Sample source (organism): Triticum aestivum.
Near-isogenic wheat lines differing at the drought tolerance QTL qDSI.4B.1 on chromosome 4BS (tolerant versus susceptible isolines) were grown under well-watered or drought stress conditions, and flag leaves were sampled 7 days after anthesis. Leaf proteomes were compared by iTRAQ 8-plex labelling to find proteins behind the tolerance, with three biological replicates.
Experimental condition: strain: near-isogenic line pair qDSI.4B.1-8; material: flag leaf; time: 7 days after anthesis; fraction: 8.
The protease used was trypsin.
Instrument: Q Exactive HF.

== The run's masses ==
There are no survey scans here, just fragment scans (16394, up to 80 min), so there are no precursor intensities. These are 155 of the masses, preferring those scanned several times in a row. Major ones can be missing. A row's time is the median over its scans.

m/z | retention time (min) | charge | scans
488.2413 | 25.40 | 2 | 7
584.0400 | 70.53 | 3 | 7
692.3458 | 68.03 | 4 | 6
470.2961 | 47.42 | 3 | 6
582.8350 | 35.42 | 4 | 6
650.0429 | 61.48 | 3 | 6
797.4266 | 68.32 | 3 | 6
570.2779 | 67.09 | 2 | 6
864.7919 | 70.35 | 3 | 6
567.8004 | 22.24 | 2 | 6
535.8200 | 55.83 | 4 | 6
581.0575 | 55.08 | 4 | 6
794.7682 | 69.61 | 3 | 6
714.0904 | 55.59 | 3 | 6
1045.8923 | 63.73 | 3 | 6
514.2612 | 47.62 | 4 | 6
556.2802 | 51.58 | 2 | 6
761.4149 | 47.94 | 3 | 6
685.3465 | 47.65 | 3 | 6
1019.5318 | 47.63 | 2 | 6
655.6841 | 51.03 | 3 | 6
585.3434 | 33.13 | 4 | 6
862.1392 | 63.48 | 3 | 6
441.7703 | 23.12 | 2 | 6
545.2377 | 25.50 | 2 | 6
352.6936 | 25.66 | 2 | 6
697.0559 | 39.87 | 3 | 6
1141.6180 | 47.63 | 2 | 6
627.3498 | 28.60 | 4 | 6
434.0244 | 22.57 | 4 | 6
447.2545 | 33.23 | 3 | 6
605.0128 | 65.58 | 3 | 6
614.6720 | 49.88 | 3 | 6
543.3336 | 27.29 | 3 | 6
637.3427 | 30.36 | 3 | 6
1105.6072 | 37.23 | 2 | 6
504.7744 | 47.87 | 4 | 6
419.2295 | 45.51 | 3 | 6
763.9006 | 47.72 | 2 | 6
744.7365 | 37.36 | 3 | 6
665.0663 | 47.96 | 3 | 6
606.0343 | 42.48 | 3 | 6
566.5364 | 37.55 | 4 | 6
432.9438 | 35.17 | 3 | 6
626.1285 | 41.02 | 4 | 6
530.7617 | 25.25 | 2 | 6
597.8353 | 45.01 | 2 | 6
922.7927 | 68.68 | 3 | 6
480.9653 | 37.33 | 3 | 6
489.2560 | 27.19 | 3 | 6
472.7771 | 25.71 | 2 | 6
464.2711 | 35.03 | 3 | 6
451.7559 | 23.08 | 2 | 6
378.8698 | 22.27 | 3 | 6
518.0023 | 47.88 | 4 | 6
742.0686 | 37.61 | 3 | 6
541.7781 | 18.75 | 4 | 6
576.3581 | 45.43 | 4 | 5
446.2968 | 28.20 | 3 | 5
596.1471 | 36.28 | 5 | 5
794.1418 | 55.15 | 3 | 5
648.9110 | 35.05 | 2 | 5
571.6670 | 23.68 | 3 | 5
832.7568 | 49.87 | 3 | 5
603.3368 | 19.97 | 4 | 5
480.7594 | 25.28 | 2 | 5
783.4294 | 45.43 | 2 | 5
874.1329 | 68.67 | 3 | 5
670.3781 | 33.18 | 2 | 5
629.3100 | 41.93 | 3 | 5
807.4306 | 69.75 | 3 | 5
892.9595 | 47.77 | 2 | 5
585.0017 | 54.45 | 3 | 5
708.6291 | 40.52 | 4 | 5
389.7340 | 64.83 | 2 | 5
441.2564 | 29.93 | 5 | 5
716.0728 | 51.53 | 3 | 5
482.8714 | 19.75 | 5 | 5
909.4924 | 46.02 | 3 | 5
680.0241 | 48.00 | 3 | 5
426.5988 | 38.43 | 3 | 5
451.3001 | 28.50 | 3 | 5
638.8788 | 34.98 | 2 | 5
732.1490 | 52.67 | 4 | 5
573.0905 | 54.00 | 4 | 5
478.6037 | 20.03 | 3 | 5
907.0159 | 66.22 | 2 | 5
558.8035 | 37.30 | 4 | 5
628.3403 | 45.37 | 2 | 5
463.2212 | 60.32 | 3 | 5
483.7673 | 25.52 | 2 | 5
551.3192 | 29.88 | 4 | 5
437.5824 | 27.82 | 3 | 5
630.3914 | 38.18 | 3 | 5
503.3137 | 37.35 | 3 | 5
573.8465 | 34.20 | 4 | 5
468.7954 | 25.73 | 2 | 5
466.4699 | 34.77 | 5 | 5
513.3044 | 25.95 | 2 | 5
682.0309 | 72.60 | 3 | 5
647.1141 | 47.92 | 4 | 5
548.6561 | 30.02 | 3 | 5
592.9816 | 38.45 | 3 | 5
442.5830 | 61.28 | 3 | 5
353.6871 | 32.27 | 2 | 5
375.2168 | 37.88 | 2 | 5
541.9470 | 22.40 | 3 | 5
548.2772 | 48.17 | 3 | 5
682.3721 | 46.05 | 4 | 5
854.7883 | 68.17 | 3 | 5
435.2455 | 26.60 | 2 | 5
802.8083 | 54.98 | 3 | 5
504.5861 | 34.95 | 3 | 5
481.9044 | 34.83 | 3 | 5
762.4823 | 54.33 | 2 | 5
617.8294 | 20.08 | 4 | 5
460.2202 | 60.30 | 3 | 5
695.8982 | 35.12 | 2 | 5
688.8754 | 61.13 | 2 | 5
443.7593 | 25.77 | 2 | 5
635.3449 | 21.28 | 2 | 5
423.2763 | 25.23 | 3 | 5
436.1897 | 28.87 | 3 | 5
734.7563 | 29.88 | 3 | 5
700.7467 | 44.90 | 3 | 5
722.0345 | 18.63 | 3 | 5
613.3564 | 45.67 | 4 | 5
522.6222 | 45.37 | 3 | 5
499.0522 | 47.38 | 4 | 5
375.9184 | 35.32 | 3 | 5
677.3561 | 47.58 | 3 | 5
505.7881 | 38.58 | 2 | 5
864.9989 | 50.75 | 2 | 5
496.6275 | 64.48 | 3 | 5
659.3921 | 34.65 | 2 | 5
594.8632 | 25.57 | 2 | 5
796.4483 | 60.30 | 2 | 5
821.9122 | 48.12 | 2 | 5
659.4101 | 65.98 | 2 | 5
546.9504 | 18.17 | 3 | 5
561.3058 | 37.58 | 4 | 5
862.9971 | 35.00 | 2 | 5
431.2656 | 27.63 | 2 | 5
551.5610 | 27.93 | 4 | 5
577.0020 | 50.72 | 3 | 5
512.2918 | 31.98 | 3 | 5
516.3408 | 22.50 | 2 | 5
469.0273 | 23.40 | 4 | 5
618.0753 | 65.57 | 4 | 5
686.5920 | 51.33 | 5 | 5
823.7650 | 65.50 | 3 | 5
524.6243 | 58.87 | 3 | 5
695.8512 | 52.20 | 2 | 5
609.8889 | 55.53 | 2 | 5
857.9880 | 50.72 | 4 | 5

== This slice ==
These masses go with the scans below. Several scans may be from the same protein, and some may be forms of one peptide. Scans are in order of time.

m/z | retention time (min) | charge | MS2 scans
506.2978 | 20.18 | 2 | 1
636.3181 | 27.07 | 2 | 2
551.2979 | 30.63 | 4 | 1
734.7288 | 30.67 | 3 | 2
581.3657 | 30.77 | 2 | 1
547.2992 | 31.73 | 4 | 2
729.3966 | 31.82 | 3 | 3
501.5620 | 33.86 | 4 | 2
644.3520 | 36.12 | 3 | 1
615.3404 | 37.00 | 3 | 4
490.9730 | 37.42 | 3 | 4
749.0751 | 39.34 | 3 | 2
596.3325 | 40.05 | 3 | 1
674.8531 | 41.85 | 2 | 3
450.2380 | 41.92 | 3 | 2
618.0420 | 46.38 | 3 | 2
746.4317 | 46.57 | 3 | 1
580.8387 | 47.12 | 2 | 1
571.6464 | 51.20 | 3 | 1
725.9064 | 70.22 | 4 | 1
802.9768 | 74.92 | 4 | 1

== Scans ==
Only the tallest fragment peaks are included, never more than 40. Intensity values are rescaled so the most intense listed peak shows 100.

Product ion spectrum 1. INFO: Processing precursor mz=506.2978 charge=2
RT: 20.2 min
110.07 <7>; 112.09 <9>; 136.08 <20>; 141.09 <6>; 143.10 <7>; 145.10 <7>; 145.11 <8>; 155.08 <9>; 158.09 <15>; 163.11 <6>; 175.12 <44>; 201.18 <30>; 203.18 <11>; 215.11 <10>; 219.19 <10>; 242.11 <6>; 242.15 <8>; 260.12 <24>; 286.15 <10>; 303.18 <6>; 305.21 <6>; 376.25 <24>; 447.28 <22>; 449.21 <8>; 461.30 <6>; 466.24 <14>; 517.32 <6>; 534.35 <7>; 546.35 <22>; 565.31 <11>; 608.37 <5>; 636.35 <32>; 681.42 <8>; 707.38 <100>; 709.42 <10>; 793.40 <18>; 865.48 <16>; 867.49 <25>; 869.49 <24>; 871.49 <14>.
Candidate: [iTRAQ8plex]-AAVYAGR (high)
Peak assignments:
* 112.09 = immonium R-NH3
* 136.08 = immonium Y
* 158.09 = y1-NH3
* 175.12 = y1
* 215.11 = y2-NH3
* 286.15 = y3-NH3
* 303.18 = y3
* 305.21 = intact tag
* 376.25 = b1
* 447.28 = b2
* 449.21 = y4-NH3
* 466.24 = y4
* 546.35 = b3
* 565.31 = y5
* 636.35 = y6
* 681.42 = a4
* 709.42 = b4

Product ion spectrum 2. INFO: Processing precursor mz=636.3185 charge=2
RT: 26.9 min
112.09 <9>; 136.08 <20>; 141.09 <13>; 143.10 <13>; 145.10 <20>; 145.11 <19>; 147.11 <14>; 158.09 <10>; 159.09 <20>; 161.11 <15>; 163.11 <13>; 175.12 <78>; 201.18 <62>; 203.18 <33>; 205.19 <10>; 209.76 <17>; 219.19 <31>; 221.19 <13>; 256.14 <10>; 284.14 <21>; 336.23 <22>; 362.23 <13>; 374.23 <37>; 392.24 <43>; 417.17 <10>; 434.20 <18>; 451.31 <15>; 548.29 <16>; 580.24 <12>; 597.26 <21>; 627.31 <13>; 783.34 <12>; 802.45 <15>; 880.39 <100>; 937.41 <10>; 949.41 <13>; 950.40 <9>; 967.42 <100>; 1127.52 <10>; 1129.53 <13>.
Candidate: [iTRAQ8plex]-SPWYGSDR (fairly high)
Peak assignments:
* 112.09 = immonium R-NH3
* 136.08 = immonium Y
* 158.09 = y1-NH3
* 159.09 = immonium W
* 175.12 = y1
* 392.24 = b1
* 417.17 = y4-NH3
* 434.20 = y4
* 580.24 = y5-NH3
* 597.26 = y5
* 627.31 = p-H2O++
* 783.34 = y6
* 880.39 = y7

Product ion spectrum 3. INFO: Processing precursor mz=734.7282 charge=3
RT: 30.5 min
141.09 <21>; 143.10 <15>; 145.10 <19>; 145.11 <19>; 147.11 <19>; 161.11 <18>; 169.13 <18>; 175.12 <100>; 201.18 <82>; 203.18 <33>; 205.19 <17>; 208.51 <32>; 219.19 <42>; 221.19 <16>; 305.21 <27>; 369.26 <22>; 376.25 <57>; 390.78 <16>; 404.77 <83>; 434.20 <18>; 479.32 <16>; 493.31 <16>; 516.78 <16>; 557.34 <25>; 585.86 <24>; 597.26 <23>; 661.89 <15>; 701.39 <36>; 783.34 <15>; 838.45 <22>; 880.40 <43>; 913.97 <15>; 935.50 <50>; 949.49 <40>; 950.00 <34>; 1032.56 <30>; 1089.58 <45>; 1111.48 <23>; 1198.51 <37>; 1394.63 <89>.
Against scan 2, this peptide measures about 930.54 Da heavier. Recurring here: that scan's y1, y4, y5, y6 and y7.
Candidate: [iTRAQ8plex]-AK[iTRAQ8plex]PVSSGSPWYGSDR (high)
Peak assignments:
* 175.12 = y1
* 305.21 = intact tag
* 376.25 = b1
* 404.77 = b2++
* 434.20 = y4
* 597.26 = y5
* 661.89 = b8++
* 783.34 = y6
* 880.40 = y7
* 913.97 = y14++
* 1111.48 = y10
* 1198.51 = y11
* 1394.63 = y13

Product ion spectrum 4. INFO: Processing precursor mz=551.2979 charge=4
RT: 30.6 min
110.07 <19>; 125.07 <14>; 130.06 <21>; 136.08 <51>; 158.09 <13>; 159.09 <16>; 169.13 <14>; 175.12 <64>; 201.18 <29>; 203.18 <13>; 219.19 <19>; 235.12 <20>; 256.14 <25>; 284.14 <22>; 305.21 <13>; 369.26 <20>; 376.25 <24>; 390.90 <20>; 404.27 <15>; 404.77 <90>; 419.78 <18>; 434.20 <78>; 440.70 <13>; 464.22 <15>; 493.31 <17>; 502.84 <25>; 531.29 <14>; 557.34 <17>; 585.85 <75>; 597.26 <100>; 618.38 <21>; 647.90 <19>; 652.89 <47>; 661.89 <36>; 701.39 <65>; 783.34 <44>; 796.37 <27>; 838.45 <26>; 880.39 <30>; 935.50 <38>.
The same neutral mass as scan 3, at another charge and at about the same time. The peaks in common include scan 3's b1, b2++, b8++, y1, y4, y5, y6 and y7.
Candidate: [iTRAQ8plex]-AK[iTRAQ8plex]PVSSGSPWYGSDR (high)
Peak assignments:
* 136.08 = immonium Y
* 158.09 = y1-NH3
* 159.09 = immonium W
* 175.12 = y1
* 256.14 = PW-CO internal
* 284.14 = PW internal
* 376.25 = b1
* 404.77 = b2++
* 434.20 = y4
* 440.70 = y7++
* 502.84 = b4++
* 597.26 = y5
* 618.38 = b7++
* 652.89 = b8-H2O++
* 661.89 = b8++
* 783.34 = y6
* 880.39 = y7

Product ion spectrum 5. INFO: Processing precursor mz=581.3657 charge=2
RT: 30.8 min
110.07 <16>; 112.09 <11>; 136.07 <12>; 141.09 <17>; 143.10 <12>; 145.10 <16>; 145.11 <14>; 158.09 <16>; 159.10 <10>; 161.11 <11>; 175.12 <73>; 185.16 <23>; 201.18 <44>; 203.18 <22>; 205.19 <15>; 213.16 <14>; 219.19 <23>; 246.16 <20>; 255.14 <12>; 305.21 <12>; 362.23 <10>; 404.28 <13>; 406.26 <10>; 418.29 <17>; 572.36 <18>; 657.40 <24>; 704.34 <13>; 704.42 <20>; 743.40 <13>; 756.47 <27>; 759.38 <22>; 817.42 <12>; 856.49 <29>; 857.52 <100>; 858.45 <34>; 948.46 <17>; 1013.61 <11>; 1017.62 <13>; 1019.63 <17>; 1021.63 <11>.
Candidate: [iTRAQ8plex]-TVAQVALR (high)
Peak assignments:
* 112.09 = immonium R-NH3
* 158.09 = y1-NH3
* 175.12 = y1
* 406.26 = b1
* 572.36 = p-H2O++
* 657.40 = y6
* 704.42 = b4
* 756.47 = y7

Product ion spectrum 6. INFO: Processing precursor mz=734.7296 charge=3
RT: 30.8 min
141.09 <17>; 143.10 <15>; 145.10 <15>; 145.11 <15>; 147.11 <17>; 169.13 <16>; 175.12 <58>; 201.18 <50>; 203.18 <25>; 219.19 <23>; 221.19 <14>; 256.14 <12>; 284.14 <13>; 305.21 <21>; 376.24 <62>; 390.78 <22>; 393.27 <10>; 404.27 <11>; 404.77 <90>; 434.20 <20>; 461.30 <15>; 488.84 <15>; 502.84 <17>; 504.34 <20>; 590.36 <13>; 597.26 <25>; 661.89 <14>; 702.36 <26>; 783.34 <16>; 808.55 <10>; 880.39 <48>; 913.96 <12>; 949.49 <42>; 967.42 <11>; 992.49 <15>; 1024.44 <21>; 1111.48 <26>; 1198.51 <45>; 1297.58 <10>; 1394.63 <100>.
The same precursor as scan 3 and at about the same time. Recurring here: that scan's y4, y5, y6, y7, y10, y11, y13 and y14++.
Candidate: [iTRAQ8plex]-AK[iTRAQ8plex]PVSSGSPWYGSDR (high)
Peak assignments:
* 175.12 = y1
* 256.14 = PW-CO internal
* 284.14 = PW internal
* 305.21 = intact tag
* 376.24 = b1
* 404.77 = b2++
* 434.20 = y4
* 502.84 = b4++
* 597.26 = y5
* 661.89 = b8++
* 783.34 = y6
* 808.55 = b2
* 880.39 = y7
* 913.96 = y14++
* 967.42 = y8
* 1024.44 = y9
* 1111.48 = y10
* 1198.51 = y11
* 1297.58 = y12
* 1394.63 = y13

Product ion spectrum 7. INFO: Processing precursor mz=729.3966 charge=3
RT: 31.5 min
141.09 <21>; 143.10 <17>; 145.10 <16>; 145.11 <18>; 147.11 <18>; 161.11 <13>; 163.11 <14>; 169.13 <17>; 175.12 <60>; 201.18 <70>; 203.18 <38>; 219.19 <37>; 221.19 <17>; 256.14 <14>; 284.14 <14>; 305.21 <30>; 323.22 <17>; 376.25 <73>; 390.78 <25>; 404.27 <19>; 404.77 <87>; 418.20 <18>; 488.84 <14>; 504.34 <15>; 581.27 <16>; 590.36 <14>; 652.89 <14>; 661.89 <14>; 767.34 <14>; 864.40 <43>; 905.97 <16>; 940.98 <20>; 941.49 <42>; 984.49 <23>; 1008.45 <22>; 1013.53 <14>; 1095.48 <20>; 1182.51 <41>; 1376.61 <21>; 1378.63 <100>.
Candidate: [iTRAQ8plex]-AK[iTRAQ8plex]PVSSGSPWYGADR (high)
Peak assignments:
* 175.12 = y1
* 256.14 = PW-CO internal
* 284.14 = PW internal
* 305.21 = intact tag
* 376.25 = b1
* 404.77 = b2++
* 418.20 = y4
* 581.27 = y5
* 652.89 = b8-H2O++
* 661.89 = b8++
* 767.34 = y6
* 864.40 = y7
* 905.97 = y14++
* 1008.45 = y9
* 1095.48 = y10
* 1182.51 = y11
* 1378.63 = y13

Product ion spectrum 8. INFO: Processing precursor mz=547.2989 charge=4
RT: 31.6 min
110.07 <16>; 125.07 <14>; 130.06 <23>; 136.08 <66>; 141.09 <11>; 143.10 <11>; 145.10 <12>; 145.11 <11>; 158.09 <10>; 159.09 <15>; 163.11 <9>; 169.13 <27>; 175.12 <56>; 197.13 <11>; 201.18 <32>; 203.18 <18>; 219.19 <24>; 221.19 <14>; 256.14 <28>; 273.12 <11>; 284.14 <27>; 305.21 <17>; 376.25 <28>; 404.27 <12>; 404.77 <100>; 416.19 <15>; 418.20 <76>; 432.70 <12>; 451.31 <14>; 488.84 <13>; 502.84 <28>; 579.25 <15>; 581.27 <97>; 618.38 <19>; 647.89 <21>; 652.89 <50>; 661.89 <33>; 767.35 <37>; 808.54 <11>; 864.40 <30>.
Same neutral mass as scan 7, in a different charge state and at about the same time. Recurring here: scan 7's b1, b2++, b8++, y1, y4, y5, y6 and y7.
Candidate: [iTRAQ8plex]-AK[iTRAQ8plex]PVSSGSPWYGADR (high)
Peak assignments:
* 136.08 = immonium Y
* 158.09 = y1-NH3
* 159.09 = immonium W
* 169.13 = PV-CO internal
* 175.12 = y1
* 197.13 = PV internal
* 256.14 = PW-CO internal
* 273.12 = y2-NH3
* 284.14 = PW internal
* 376.25 = b1
* 404.77 = b2++
* 418.20 = y4
* 432.70 = y7++
* 502.84 = b4++
* 581.27 = y5
* 618.38 = b7++
* 652.89 = b8-H2O++
* 661.89 = b8++
* 767.35 = y6
* 808.54 = b2
* 864.40 = y7

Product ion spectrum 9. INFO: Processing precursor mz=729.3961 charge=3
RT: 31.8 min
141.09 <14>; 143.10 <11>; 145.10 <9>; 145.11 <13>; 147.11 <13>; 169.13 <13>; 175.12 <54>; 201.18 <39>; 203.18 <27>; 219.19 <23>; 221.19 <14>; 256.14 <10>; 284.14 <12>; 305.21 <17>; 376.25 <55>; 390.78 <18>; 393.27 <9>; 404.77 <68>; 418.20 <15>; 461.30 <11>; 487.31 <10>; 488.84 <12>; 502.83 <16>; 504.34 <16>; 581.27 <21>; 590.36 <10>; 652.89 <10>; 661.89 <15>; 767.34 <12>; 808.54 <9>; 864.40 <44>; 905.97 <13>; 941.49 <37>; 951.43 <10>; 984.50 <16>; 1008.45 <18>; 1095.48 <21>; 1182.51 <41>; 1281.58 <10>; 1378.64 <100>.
The same neutral mass as scan 8, in a different charge state and at about the same time. Shared peaks include scan 8's b2++, b4++, b8++, y1, y4, y5, y6 and y7.
Candidate: [iTRAQ8plex]-AK[iTRAQ8plex]PVSSGSPWYGADR (high)
Peak assignments:
* 175.12 = y1
* 256.14 = PW-CO internal
* 284.14 = PW internal
* 376.25 = b1
* 404.77 = b2++
* 418.20 = y4
* 502.83 = b4++
* 581.27 = y5
* 652.89 = b8-H2O++
* 661.89 = b8++
* 767.34 = y6
* 808.54 = b2
* 864.40 = y7
* 905.97 = y14++
* 951.43 = y8
* 1008.45 = y9
* 1095.48 = y10
* 1182.51 = y11
* 1281.58 = y12
* 1378.64 = y13

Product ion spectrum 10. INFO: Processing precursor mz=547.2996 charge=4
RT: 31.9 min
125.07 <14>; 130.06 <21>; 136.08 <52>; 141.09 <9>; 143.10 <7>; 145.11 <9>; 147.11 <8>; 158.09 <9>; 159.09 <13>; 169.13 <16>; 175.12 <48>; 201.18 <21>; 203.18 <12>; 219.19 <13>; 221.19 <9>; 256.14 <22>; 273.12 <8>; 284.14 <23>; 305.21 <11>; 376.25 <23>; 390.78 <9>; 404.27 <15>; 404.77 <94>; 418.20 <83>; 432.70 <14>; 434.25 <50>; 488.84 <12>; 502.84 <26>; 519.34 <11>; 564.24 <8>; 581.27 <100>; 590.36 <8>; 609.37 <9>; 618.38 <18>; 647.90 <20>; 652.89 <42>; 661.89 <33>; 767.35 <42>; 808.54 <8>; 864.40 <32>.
The same neutral mass as scan 7, in a different charge state and at about the same time. Recurring here: that scan's b1, b2++, b8++, y1, y4, y5, y6 and y7.
Candidate: [iTRAQ8plex]-AK[iTRAQ8plex]PVSSGSPWYGADR (high)
Peak assignments:
* 136.08 = immonium Y
* 158.09 = y1-NH3
* 159.09 = immonium W
* 175.12 = y1
* 256.14 = PW-CO internal
* 273.12 = y2-NH3
* 284.14 = PW internal
* 305.21 = intact tag
* 376.25 = b1
* 404.77 = b2++
* 418.20 = y4
* 432.70 = y7++
* 502.84 = b4++
* 564.24 = y5-NH3
* 581.27 = y5
* 609.37 = b7-H2O++
* 618.38 = b7++
* 652.89 = b8-H2O++
* 661.89 = b8++
* 767.35 = y6
* 808.54 = b2
* 864.40 = y7

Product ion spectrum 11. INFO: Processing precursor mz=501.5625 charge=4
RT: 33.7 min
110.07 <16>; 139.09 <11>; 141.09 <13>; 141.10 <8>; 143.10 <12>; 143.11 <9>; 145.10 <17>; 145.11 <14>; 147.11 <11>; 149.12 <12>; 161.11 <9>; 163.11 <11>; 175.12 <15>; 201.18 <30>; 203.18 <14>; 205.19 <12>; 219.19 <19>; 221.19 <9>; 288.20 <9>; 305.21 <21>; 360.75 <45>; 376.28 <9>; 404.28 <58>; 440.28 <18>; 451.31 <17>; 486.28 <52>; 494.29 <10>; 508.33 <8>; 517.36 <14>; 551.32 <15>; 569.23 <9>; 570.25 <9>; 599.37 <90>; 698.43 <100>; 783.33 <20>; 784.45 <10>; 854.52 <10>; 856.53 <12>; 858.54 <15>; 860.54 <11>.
Candidate: [iTRAQ8plex]-RVNALENVVK[iTRAQ8plex]PR (fairly high)
Peak assignments:
* 175.12 = y1
* 494.29 = b6++
* 551.32 = b7++
* 858.54 = b5

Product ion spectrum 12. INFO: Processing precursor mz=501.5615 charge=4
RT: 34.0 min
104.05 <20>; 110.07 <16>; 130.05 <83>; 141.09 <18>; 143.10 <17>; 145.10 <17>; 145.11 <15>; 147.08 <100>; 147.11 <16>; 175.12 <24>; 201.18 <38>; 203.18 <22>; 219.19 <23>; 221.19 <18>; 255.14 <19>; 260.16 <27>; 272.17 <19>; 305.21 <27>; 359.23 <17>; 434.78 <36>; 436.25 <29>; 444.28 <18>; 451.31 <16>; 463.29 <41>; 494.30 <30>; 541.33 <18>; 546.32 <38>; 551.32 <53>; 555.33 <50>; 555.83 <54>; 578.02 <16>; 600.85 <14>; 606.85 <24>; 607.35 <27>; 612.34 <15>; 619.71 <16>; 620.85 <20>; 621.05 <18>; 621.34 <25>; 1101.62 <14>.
The same precursor as scan 11 and at about the same time. The peaks in common include that scan's b6++, b7++ and y1.
Candidate: [iTRAQ8plex]-RVNALENVVK[iTRAQ8plex]PR (fairly high)
Peak assignments:
* 175.12 = y1
* 255.14 = y2-NH3
* 272.17 = y2
* 305.21 = intact tag
* 494.30 = b6++
* 551.32 = b7++
* 578.02 = b10+++
* 600.85 = b8++
* 1101.62 = b7

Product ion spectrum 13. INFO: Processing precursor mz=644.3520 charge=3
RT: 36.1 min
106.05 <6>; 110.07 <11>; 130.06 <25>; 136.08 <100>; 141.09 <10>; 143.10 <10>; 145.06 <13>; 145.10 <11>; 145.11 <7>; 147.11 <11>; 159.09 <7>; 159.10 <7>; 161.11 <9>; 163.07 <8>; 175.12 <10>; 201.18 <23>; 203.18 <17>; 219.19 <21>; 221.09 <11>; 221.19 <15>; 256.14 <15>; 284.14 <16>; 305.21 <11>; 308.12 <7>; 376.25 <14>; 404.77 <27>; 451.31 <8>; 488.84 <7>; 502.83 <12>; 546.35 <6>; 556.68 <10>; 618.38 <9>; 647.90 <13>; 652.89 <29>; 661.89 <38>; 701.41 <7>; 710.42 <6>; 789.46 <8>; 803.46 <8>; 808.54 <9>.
Relative to scan 4, the neutral mass is about 271.13 Da lighter. The peaks in common include scan 4's b1, b2++, b4++, b7++ and b8++. Moved by the same mass: scan 4's y4 to 163.07 (y2 here).
Candidate: [iTRAQ8plex]-AK[iTRAQ8plex]PVSSGSPWYGS (high)
Peak assignments:
* 106.05 = y1
* 136.08 = immonium Y
* 145.06 = y2-H2O
* 159.09 = immonium W
* 163.07 = y2
* 221.09 = YG internal
* 256.14 = PW-CO internal
* 284.14 = PW internal
* 305.21 = intact tag
* 308.12 = y3-H2O
* 376.25 = b1
* 404.77 = b2++
* 502.83 = b4++
* 546.35 = b5++
* 618.38 = b7++
* 652.89 = b8-H2O++
* 661.89 = b8++
* 701.41 = b9-H2O++
* 710.42 = b9++
* 803.46 = b10++
* 808.54 = b2

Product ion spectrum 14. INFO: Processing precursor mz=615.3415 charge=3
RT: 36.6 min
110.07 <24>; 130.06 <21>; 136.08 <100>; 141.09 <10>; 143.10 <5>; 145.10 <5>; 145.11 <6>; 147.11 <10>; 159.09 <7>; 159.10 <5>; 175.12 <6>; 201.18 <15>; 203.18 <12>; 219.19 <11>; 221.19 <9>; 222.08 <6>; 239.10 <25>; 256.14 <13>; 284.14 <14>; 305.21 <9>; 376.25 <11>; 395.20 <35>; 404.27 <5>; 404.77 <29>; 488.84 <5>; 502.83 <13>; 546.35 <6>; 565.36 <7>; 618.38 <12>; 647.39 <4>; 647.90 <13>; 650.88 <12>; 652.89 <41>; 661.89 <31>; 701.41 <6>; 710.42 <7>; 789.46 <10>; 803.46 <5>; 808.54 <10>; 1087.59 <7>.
Compared with scan 13, the neutral mass is about 87.03 Da lighter. The peaks in common include scan 13's b2, b2++, b4++, b5++, b7++, b8++, b9++ and b10++.
Candidate: [iTRAQ8plex]-AK[iTRAQ8plex]PVSSGSPWYG (high)
Peak assignments:
* 136.08 = immonium Y
* 159.09 = immonium W
* 239.10 = y2
* 256.14 = PW-CO internal
* 284.14 = PW internal
* 376.25 = b1
* 404.77 = b2++
* 502.83 = b4++
* 546.35 = b5++
* 618.38 = b7++
* 652.89 = b8-H2O++
* 661.89 = b8++
* 701.41 = b9-H2O++
* 710.42 = b9++
* 803.46 = b10++
* 808.54 = b2

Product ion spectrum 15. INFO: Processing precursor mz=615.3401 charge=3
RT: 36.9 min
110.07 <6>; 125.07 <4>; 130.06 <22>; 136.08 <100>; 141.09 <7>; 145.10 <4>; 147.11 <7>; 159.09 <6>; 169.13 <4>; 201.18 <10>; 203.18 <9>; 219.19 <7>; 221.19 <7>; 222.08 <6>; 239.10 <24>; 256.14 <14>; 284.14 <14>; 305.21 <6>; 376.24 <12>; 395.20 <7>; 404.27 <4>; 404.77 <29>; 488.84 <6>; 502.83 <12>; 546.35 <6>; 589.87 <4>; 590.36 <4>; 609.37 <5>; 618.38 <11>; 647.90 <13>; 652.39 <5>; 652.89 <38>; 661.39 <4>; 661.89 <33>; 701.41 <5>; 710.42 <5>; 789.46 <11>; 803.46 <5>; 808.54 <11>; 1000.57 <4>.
Same precursor as scan 14 and at about the same time. The peaks in common include scan 14's b2++, b4++, b5++, b7++, b8++, b9++, b10++ and y2.
Candidate: [iTRAQ8plex]-AK[iTRAQ8plex]PVSSGSPWYG (high)
Peak assignments:
* 136.08 = immonium Y
* 159.09 = immonium W
* 239.10 = y2
* 256.14 = PW-CO internal
* 284.14 = PW internal
* 305.21 = intact tag
* 376.24 = b1
* 404.77 = b2++
* 502.83 = b4++
* 546.35 = b5++
* 589.87 = b6++
* 590.36 = b6++ M+1
* 609.37 = b7-H2O++
* 618.38 = b7++
* 652.89 = b8-H2O++
* 661.89 = b8++
* 701.41 = b9-H2O++
* 710.42 = b9++
* 803.46 = b10++
* 808.54 = b2

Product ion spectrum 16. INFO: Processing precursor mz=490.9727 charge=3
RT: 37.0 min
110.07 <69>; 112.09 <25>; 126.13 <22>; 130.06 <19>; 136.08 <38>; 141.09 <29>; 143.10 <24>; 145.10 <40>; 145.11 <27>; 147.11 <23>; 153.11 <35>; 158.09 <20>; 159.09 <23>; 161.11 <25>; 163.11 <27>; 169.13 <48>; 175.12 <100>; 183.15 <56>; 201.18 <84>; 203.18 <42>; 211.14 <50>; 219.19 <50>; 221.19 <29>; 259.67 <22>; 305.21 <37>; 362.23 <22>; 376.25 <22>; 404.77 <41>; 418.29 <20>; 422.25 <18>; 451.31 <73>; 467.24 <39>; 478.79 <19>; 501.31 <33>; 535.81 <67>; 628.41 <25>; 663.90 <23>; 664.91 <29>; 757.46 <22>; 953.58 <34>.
Candidate: [iTRAQ8plex]-GRPVELNLIR (high)
Peak assignments:
* 112.09 = immonium R-NH3
* 158.09 = y1-NH3
* 175.12 = y1
* 259.67 = b2++
* 362.23 = b1
* 422.25 = b5++
* 478.79 = b6++
* 501.31 = b2-NH3
* 535.81 = b7++
* 628.41 = y5
* 757.46 = y6
* 953.58 = y8

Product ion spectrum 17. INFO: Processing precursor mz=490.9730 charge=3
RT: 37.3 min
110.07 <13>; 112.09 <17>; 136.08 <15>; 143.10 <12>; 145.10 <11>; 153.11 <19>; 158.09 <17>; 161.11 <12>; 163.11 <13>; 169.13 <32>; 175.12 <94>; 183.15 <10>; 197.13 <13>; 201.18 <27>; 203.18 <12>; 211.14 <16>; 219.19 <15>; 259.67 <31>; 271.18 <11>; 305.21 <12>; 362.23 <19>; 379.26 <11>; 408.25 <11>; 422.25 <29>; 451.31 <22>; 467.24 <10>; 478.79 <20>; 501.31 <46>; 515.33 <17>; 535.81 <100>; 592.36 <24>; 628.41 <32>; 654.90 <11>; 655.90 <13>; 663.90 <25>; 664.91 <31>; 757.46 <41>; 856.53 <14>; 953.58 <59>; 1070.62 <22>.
Same precursor as scan 16 and at about the same time. The peaks in common include scan 16's b2++, b5++, b6++, b7++, y1, y5, y6 and y8.
Candidate: [iTRAQ8plex]-GRPVELNLIR (high)
Peak assignments:
* 112.09 = immonium R-NH3
* 158.09 = y1-NH3
* 169.13 = PV-CO internal
* 175.12 = y1
* 197.13 = PV internal
* 259.67 = b2++
* 271.18 = y2-NH3
* 305.21 = intact tag
* 362.23 = b1
* 422.25 = b5++
* 478.79 = b6++
* 501.31 = b2-NH3
* 515.33 = y4
* 535.81 = b7++
* 592.36 = b8++
* 628.41 = y5
* 757.46 = y6
* 856.53 = y7
* 953.58 = y8
* 1070.62 = b7

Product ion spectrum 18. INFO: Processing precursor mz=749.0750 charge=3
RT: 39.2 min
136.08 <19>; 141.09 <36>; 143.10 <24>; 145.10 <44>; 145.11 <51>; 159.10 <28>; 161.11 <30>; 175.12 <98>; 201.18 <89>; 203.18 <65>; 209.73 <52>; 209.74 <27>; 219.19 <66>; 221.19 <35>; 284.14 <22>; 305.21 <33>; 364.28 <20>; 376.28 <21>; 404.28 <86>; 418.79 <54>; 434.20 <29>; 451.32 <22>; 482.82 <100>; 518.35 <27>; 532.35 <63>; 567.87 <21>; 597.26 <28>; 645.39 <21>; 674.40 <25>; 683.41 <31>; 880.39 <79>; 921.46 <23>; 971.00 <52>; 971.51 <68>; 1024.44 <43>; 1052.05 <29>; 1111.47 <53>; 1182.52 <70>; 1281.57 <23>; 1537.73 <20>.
Compared with scan 2, the neutral mass is about 973.58 Da heavier. Shared peaks include scan 2's y1, y4, y5 and y7.
Candidate: [iTRAQ8plex]-VK[iTRAQ8plex]QVASGSPWYGSDR (high)
Peak assignments:
* 136.08 = immonium Y
* 175.12 = y1
* 284.14 = PW internal
* 305.21 = intact tag
* 376.28 = a1
* 404.28 = b1
* 418.79 = b2++
* 434.20 = y4
* 482.82 = b3++
* 532.35 = b4++
* 567.87 = b5++
* 597.26 = y5
* 674.40 = b8-H2O++
* 683.41 = b8++
* 880.39 = y7
* 921.46 = y14++
* 1024.44 = y9
* 1111.47 = y10
* 1182.52 = y11
* 1281.57 = y12

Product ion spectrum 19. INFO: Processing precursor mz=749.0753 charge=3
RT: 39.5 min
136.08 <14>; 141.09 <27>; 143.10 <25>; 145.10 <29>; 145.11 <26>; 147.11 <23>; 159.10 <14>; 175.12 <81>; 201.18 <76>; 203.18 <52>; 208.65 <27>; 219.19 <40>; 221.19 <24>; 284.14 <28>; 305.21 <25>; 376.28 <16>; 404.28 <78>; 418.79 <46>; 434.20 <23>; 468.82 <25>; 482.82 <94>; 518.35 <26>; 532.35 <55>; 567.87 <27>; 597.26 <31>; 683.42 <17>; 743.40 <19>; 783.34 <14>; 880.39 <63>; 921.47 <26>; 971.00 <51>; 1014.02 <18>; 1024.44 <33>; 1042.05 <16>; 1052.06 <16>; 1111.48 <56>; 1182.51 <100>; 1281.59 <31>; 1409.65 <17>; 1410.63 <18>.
The same precursor as scan 18 and at about the same time. Recurring here: scan 18's y4, y5, y7, y9, y10, y11, y12 and y14++.
Candidate: [iTRAQ8plex]-VK[iTRAQ8plex]QVASGSPWYGSDR (high)
Peak assignments:
* 136.08 = immonium Y
* 175.12 = y1
* 284.14 = PW internal
* 376.28 = a1
* 404.28 = b1
* 418.79 = b2++
* 434.20 = y4
* 482.82 = b3++
* 532.35 = b4++
* 567.87 = b5++
* 597.26 = y5
* 683.42 = b8++
* 743.40 = p-NH3+++
* 783.34 = y6
* 880.39 = y7
* 921.47 = y14++
* 1024.44 = y9
* 1111.48 = y10
* 1182.51 = y11
* 1281.59 = y12
* 1409.65 = y13

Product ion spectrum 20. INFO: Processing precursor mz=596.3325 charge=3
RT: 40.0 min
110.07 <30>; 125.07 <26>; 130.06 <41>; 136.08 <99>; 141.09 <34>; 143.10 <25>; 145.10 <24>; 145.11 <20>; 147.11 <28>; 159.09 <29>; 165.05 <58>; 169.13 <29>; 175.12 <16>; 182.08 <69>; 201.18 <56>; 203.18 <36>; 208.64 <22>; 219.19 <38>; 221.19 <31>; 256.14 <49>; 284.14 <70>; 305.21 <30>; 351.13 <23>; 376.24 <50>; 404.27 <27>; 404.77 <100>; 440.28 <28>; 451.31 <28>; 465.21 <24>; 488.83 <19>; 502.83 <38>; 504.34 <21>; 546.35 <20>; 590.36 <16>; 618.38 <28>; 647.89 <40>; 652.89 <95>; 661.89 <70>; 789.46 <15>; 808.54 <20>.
Relative to scan 15, this peptide measures about 57.02 Da lighter. Recurring here: that scan's b1, b2, b2++, b4++, b5++, b7++ and b8++. Moved by the same mass: that scan's y2 to 182.08 (y1 here).
Candidate: [iTRAQ8plex]-AK[iTRAQ8plex]PVSSGSPWY (high)
Peak assignments:
* 136.08 = immonium Y
* 159.09 = immonium W
* 182.08 = y1
* 256.14 = PW-CO internal
* 284.14 = PW internal
* 376.24 = b1
* 404.77 = b2++
* 465.21 = y3
* 502.83 = b4++
* 546.35 = b5++
* 618.38 = b7++
* 652.89 = b8-H2O++
* 661.89 = b8++
* 808.54 = b2

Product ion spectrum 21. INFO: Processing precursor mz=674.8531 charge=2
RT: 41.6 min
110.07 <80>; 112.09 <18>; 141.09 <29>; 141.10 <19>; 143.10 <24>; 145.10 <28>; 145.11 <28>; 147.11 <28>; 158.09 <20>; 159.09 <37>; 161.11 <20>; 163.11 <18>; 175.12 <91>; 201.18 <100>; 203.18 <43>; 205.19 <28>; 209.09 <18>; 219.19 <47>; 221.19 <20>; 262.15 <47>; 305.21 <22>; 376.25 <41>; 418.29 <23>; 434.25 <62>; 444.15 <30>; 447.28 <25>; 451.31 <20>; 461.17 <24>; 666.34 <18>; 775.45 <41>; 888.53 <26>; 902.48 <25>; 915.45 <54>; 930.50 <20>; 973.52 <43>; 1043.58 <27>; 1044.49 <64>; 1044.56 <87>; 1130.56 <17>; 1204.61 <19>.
Candidate: [iTRAQ8plex]-ELEVIHC[Methylthio]R (fairly high)
Peak assignments:
* 110.07 = immonium H
* 112.09 = immonium R-NH3
* 158.09 = y1-NH3
* 175.12 = y1
* 305.21 = intact tag
* 434.25 = b1
* 444.15 = y3-NH3
* 461.17 = y3
* 666.34 = p-NH3++
* 775.45 = b4
* 888.53 = b5
* 915.45 = y7

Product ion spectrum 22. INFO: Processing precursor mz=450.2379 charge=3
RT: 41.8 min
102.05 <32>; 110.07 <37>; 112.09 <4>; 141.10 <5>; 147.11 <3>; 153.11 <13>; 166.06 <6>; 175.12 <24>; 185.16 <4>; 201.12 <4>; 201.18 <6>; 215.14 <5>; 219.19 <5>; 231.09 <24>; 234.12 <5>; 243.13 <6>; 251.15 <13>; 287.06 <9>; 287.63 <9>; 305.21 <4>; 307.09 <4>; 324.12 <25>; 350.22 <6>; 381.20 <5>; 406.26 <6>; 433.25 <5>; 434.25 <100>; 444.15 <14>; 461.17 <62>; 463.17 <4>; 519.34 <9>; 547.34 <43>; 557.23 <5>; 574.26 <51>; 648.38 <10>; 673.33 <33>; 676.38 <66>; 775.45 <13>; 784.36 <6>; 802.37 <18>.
The same neutral mass as scan 21, at another charge and at about the same time. Recurring here: that scan's b1, b4, y1 and y3.
Candidate: [iTRAQ8plex]-ELEVIHC[Methylthio]R (high)
Peak assignments:
* 102.05 = immonium E
* 110.07 = immonium H
* 112.09 = immonium R-NH3
* 175.12 = y1
* 215.14 = LE-CO internal
* 231.09 = y3++
* 243.13 = LE internal
* 251.15 = IH internal
* 287.06 = HC[Methylthio] internal
* 287.63 = y4++
* 305.21 = intact tag
* 307.09 = y2-NH3
* 324.12 = y2
* 350.22 = VIH internal
* 406.26 = a1
* 434.25 = b1
* 444.15 = y3-NH3
* 461.17 = y3
* 519.34 = a2
* 547.34 = b2
* 557.23 = y4-NH3
* 574.26 = y4
* 648.38 = a3
* 673.33 = y5
* 676.38 = b3
* 775.45 = b4
* 784.36 = y6-H2O
* 802.37 = y6

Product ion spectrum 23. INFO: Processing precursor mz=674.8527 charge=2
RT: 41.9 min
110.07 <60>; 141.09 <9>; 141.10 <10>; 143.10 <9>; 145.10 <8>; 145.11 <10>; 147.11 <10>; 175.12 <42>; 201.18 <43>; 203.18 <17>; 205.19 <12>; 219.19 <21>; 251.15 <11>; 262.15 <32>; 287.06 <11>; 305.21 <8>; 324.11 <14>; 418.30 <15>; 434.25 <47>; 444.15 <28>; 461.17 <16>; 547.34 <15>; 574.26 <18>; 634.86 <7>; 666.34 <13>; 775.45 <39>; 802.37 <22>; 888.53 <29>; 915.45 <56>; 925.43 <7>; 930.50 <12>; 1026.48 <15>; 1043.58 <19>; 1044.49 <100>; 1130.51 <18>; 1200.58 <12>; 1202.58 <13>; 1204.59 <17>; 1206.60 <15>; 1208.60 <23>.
Same precursor as scan 21 and at about the same time. The peaks in common include that scan's b1, b4, b5, y1, y3 and y7.
Candidate: [iTRAQ8plex]-ELEVIHC[Methylthio]R (high)
Peak assignments:
* 110.07 = immonium H
* 175.12 = y1
* 251.15 = IH internal
* 287.06 = HC[Methylthio] internal
* 324.11 = y2
* 434.25 = b1
* 444.15 = y3-NH3
* 461.17 = y3
* 547.34 = b2
* 574.26 = y4
* 666.34 = p-NH3++
* 775.45 = b4
* 802.37 = y6
* 888.53 = b5
* 915.45 = y7

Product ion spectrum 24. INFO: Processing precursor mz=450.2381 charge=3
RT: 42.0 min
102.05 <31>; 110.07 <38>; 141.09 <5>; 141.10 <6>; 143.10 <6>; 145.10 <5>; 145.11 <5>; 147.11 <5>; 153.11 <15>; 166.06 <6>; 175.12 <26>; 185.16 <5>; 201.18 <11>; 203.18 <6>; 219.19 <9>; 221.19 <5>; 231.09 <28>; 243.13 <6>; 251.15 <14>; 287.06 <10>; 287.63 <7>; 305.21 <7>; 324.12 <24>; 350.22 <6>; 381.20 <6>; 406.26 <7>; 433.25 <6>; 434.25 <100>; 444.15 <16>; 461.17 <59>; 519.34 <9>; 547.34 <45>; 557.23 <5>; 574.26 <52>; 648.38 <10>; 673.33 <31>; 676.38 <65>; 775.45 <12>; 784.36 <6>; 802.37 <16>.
Same precursor as scan 22 and at about the same time. Shared peaks include that scan's y1, y2, y3, y3++, y4, y4++, y5 and y6.
Candidate: [iTRAQ8plex]-ELEVIHC[Methylthio]R (high)
Peak assignments:
* 102.05 = immonium E
* 110.07 = immonium H
* 175.12 = y1
* 231.09 = y3++
* 243.13 = LE internal
* 251.15 = IH internal
* 287.06 = HC[Methylthio] internal
* 287.63 = y4++
* 305.21 = intact tag
* 324.12 = y2
* 350.22 = VIH internal
* 406.26 = a1
* 434.25 = b1
* 444.15 = y3-NH3
* 461.17 = y3
* 519.34 = a2
* 547.34 = b2
* 557.23 = y4-NH3
* 574.26 = y4
* 648.38 = a3
* 673.33 = y5
* 676.38 = b3
* 775.45 = b4
* 784.36 = y6-H2O
* 802.37 = y6

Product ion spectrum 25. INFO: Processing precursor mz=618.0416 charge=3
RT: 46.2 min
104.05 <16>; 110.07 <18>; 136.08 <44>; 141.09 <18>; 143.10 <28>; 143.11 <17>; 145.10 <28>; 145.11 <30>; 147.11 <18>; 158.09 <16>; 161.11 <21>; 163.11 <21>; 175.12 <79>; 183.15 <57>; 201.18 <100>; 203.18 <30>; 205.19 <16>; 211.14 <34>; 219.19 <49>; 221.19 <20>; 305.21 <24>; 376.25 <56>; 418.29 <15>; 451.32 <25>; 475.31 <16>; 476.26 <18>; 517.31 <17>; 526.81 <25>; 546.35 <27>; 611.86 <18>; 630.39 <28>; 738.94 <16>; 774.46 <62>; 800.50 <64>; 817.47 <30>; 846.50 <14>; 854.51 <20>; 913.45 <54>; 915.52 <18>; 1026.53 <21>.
Candidate: [iTRAQ8plex]-AEK[iTRAQ8plex]DGILASLAR (high)
Peak assignments:
* 158.09 = y1-NH3
* 175.12 = y1
* 305.21 = intact tag
* 376.25 = b1
* 517.31 = y5
* 526.81 = b4++
* 611.86 = b6++
* 630.39 = y6
* 738.94 = y11++
* 800.50 = y8
* 915.52 = y9

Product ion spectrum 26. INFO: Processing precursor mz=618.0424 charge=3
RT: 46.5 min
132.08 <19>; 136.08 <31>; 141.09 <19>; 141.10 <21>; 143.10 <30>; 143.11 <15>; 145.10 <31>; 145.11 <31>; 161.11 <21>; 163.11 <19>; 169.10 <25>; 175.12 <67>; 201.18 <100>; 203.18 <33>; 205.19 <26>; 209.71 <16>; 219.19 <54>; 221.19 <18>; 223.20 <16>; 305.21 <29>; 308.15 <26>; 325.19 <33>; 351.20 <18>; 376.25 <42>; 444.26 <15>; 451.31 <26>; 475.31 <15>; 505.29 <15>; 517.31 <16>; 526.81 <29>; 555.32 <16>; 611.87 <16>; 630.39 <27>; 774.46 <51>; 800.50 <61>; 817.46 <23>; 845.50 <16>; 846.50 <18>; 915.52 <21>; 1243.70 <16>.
The same precursor as scan 25 and at about the same time. Shared peaks include that scan's b1, b4++, b6++, y1, y5, y6, y8 and y9.
Candidate: [iTRAQ8plex]-AEK[iTRAQ8plex]DGILASLAR (high)
Peak assignments:
* 175.12 = y1
* 305.21 = intact tag
* 376.25 = b1
* 505.29 = b2
* 517.31 = y5
* 526.81 = b4++
* 555.32 = b5++
* 611.87 = b6++
* 630.39 = y6
* 800.50 = y8
* 915.52 = y9

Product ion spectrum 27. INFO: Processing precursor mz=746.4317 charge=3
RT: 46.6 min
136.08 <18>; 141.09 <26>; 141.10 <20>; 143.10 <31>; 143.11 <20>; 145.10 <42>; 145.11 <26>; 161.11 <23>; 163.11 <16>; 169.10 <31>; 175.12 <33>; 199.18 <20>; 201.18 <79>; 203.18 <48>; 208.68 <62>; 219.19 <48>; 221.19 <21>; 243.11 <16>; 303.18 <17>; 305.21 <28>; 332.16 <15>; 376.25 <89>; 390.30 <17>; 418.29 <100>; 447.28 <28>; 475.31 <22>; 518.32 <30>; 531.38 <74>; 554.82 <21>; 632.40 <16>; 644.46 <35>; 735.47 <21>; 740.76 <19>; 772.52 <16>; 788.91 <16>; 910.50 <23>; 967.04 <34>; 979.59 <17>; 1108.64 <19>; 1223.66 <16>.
Candidate: [iTRAQ8plex]-LLIQNQDEMIK[iTRAQ8plex]AGR (high)
Peak assignments:
* 175.12 = y1
* 303.18 = y3
* 305.21 = intact tag
* 390.30 = a1
* 418.29 = b1
* 531.38 = b2
* 554.82 = y7++
* 644.46 = b3
* 735.47 = y4
* 740.76 = p-NH3+++
* 772.52 = b4
* 788.91 = y11-NH3++
* 910.50 = y13++
* 979.59 = y6
* 1108.64 = y7
* 1223.66 = y8

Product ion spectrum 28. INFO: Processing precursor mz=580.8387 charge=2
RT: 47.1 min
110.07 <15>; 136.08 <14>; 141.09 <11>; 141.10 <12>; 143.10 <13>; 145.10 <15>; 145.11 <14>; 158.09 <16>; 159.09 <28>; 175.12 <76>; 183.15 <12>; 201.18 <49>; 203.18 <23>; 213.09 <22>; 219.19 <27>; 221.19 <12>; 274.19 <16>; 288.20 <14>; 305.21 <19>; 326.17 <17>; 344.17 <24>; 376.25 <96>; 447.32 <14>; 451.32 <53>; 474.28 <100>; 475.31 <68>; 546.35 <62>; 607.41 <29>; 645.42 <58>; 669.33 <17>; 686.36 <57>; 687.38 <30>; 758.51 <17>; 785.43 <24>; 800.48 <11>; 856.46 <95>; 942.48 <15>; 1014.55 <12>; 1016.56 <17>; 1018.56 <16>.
Candidate: [iTRAQ8plex]-AVPDIWR (high)
Peak assignments:
* 158.09 = y1-NH3
* 159.09 = immonium W
* 175.12 = y1
* 213.09 = PD internal
* 305.21 = intact tag
* 326.17 = PDI internal
* 344.17 = y2-NH3
* 376.25 = b1
* 447.32 = a2
* 474.28 = y3
* 475.31 = b2
* 669.33 = y5-NH3
* 686.36 = y5
* 785.43 = y6
* 800.48 = b5
Further peaks fit a co-eluting peptide: [iTRAQ8plex]-AVAVLTGSEGVK[iTRAQ8plex] [z=3] - y1 451.32, b3 546.35, y3 607.41, b4 645.42, b5 758.51

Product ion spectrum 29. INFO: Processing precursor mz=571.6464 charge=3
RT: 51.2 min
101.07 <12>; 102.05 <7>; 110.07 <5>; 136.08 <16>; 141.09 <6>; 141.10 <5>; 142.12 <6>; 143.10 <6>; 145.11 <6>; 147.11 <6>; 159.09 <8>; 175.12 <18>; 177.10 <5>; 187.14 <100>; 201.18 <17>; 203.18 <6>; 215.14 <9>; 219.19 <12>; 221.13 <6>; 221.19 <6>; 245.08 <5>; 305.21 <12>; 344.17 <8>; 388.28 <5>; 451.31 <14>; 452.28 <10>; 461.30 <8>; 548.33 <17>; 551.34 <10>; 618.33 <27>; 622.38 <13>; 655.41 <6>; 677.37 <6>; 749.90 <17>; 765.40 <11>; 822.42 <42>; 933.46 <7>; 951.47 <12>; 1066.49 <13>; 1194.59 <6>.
Candidate: TIK[iTRAQ8plex]DEGFGSLWR (high)
Peak assignments:
* 102.05 = immonium E
* 159.09 = immonium W
* 175.12 = y1
* 187.14 = a2
* 215.14 = b2
* 245.08 = DE internal
* 305.21 = intact tag
* 344.17 = y2-NH3
* 548.33 = K[iTRAQ8plex]D internal
* 618.33 = y5
* 677.37 = K[iTRAQ8plex]DE internal
* 749.90 = y10++
* 765.40 = y6
* 822.42 = y7
* 933.46 = y8-H2O
* 951.47 = y8
* 1066.49 = y9

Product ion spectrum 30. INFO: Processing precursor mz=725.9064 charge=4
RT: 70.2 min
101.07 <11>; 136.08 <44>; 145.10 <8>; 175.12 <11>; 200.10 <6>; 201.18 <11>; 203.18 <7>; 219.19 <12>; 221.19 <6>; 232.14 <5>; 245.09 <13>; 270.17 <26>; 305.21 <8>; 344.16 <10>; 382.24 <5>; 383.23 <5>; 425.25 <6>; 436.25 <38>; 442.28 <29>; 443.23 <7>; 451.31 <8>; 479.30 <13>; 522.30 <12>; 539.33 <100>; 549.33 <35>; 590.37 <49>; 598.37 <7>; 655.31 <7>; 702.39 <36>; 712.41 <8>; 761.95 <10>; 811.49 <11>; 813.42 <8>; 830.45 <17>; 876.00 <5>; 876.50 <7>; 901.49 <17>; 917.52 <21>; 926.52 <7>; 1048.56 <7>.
Candidate: none found
Seems to contain ions of: [iTRAQ8plex]-MIPTK[iTRAQ8plex]PM[Oxidation]VVETFAQYPPLGR [z=4] - y1 175.12, y2 232.14, y4 442.28, y5 539.33, b2 549.33, y6 702.39, y7 830.45, y8 901.49, y9 1048.56

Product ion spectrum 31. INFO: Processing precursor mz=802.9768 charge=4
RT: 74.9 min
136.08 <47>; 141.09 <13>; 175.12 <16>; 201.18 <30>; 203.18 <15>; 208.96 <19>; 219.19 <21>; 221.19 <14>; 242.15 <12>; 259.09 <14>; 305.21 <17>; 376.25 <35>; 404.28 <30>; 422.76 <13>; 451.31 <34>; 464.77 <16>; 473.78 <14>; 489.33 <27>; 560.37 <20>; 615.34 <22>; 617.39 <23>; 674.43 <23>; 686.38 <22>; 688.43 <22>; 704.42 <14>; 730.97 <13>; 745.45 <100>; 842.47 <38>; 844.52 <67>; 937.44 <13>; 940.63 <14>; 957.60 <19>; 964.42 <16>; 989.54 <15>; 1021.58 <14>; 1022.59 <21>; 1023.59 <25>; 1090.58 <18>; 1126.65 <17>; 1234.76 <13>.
Candidate: [iTRAQ8plex]-AIAGAGVLSGYDQLQILFFGK[iTRAQ8plex]K[iTRAQ8plex] (high)
Peak assignments:
* 136.08 = immonium Y
* 242.15 = QL internal
* 305.21 = intact tag
* 376.25 = b1
* 451.31 = y1
* 489.33 = b2
* 560.37 = b3
* 617.39 = b4
* 674.43 = y6++
* 688.43 = b5
* 730.97 = y7++
* 745.45 = b6
* 844.52 = b7
* 940.63 = y3
* 957.60 = b8
* 1126.65 = y14++
* 1234.76 = y5

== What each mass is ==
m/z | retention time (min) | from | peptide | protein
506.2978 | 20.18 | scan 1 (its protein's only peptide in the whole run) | [iTRAQ8plex]-AAVYAGR | Carboxymethylenebutenolidase homolog (A0A3B5Y329) (rests on one peptide)
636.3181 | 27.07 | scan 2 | [iTRAQ8plex]-SPWYGSDR | Chlorophyll a-b binding protein, chloroplastic (A0A9R1DTQ0)
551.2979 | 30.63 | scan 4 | [iTRAQ8plex]-AK[iTRAQ8plex]PVSSGSPWYGSDR | Chlorophyll a-b binding protein, chloroplastic (A0A9R1DTQ0)
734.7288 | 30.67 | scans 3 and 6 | [iTRAQ8plex]-AK[iTRAQ8plex]PVSSGSPWYGSDR | Chlorophyll a-b binding protein, chloroplastic (A0A9R1DTQ0)
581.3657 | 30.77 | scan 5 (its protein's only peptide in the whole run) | [iTRAQ8plex]-TVAQVALR | NADP-dependent oxidoreductase domain-containing protein (A0A7H4L9X7) (rests on one peptide)
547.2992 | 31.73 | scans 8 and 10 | [iTRAQ8plex]-AK[iTRAQ8plex]PVSSGSPWYGADR | a variant or close relative of Chlorophyll a-b binding protein, chloroplastic (A0A9R1DTQ0)
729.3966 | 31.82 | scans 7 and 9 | [iTRAQ8plex]-AK[iTRAQ8plex]PVSSGSPWYGADR | a variant or close relative of Chlorophyll a-b binding protein, chloroplastic (A0A9R1DTQ0)
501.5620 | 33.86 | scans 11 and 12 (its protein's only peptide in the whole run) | [iTRAQ8plex]-RVNALENVVK[iTRAQ8plex]PR | Vacuolar ATP synthase subunit D (A0A3B6DLR7) (rests on one peptide)
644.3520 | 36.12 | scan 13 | [iTRAQ8plex]-AK[iTRAQ8plex]PVSSGSPWYGS | Chlorophyll a-b binding protein, chloroplastic (A0A9R1DTQ0)
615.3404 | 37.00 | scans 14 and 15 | [iTRAQ8plex]-AK[iTRAQ8plex]PVSSGSPWYG | Chlorophyll a-b binding protein, chloroplastic (A0A9R1DTQ0)
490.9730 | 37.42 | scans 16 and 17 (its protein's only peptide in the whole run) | [iTRAQ8plex]-GRPVELNLIR | Germin-like protein (A0A9R1LFF2) (rests on one peptide)
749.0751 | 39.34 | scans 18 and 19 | [iTRAQ8plex]-VK[iTRAQ8plex]QVASGSPWYGSDR | a variant or close relative of Chlorophyll a-b binding protein, chloroplastic (A0A9R1DTQ0)
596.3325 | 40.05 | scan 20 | [iTRAQ8plex]-AK[iTRAQ8plex]PVSSGSPWY | Chlorophyll a-b binding protein, chloroplastic (A0A9R1DTQ0)
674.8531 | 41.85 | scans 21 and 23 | [iTRAQ8plex]-ELEVIHC[Methylthio]R | Chlorophyll a-b binding protein, chloroplastic (A0A9R1DTQ0)
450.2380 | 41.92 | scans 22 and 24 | [iTRAQ8plex]-ELEVIHC[Methylthio]R | Chlorophyll a-b binding protein, chloroplastic (A0A9R1DTQ0)
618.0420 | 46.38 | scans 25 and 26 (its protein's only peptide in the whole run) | [iTRAQ8plex]-AEK[iTRAQ8plex]DGILASLAR | Alanine aminotransferase 2 (A0A3B5YT90) (rests on one peptide)
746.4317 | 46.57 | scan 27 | [iTRAQ8plex]-LLIQNQDEMIK[iTRAQ8plex]AGR | ANT-G1 (or a close relative)
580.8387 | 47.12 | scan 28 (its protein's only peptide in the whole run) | [iTRAQ8plex]-AVPDIWR | AMP-dependent synthetase/ligase domain-containing protein (A0A3B6LY64) (rests on one peptide)
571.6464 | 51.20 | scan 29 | TIK[iTRAQ8plex]DEGFGSLWR | ANT-G1 (or a close relative)
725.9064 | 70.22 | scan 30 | unknown | -
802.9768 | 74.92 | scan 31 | [iTRAQ8plex]-AIAGAGVLSGYDQLQILFFGK[iTRAQ8plex]K[iTRAQ8plex] | ANT-G1 (or a close relative)

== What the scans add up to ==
- Scans 2, 3, 4, 6, 7, 8, 9, 10, 13, 14, 15, 18, 19, 20, 21, 22, 23 and 24: 8 peptides of Chlorophyll a-b binding protein, chloroplastic (LOC100682487, A0A9R1DTQ0) or of its close relatives.
- Scans 27, 29 and 31: 3 peptides of ADP,ATP carrier protein 1, mitochondrial (ANT-G1, Q41629). These scans cover residues 57-70, 85-96 and 304-325 of its 331 residues. Each could also come from a close relative.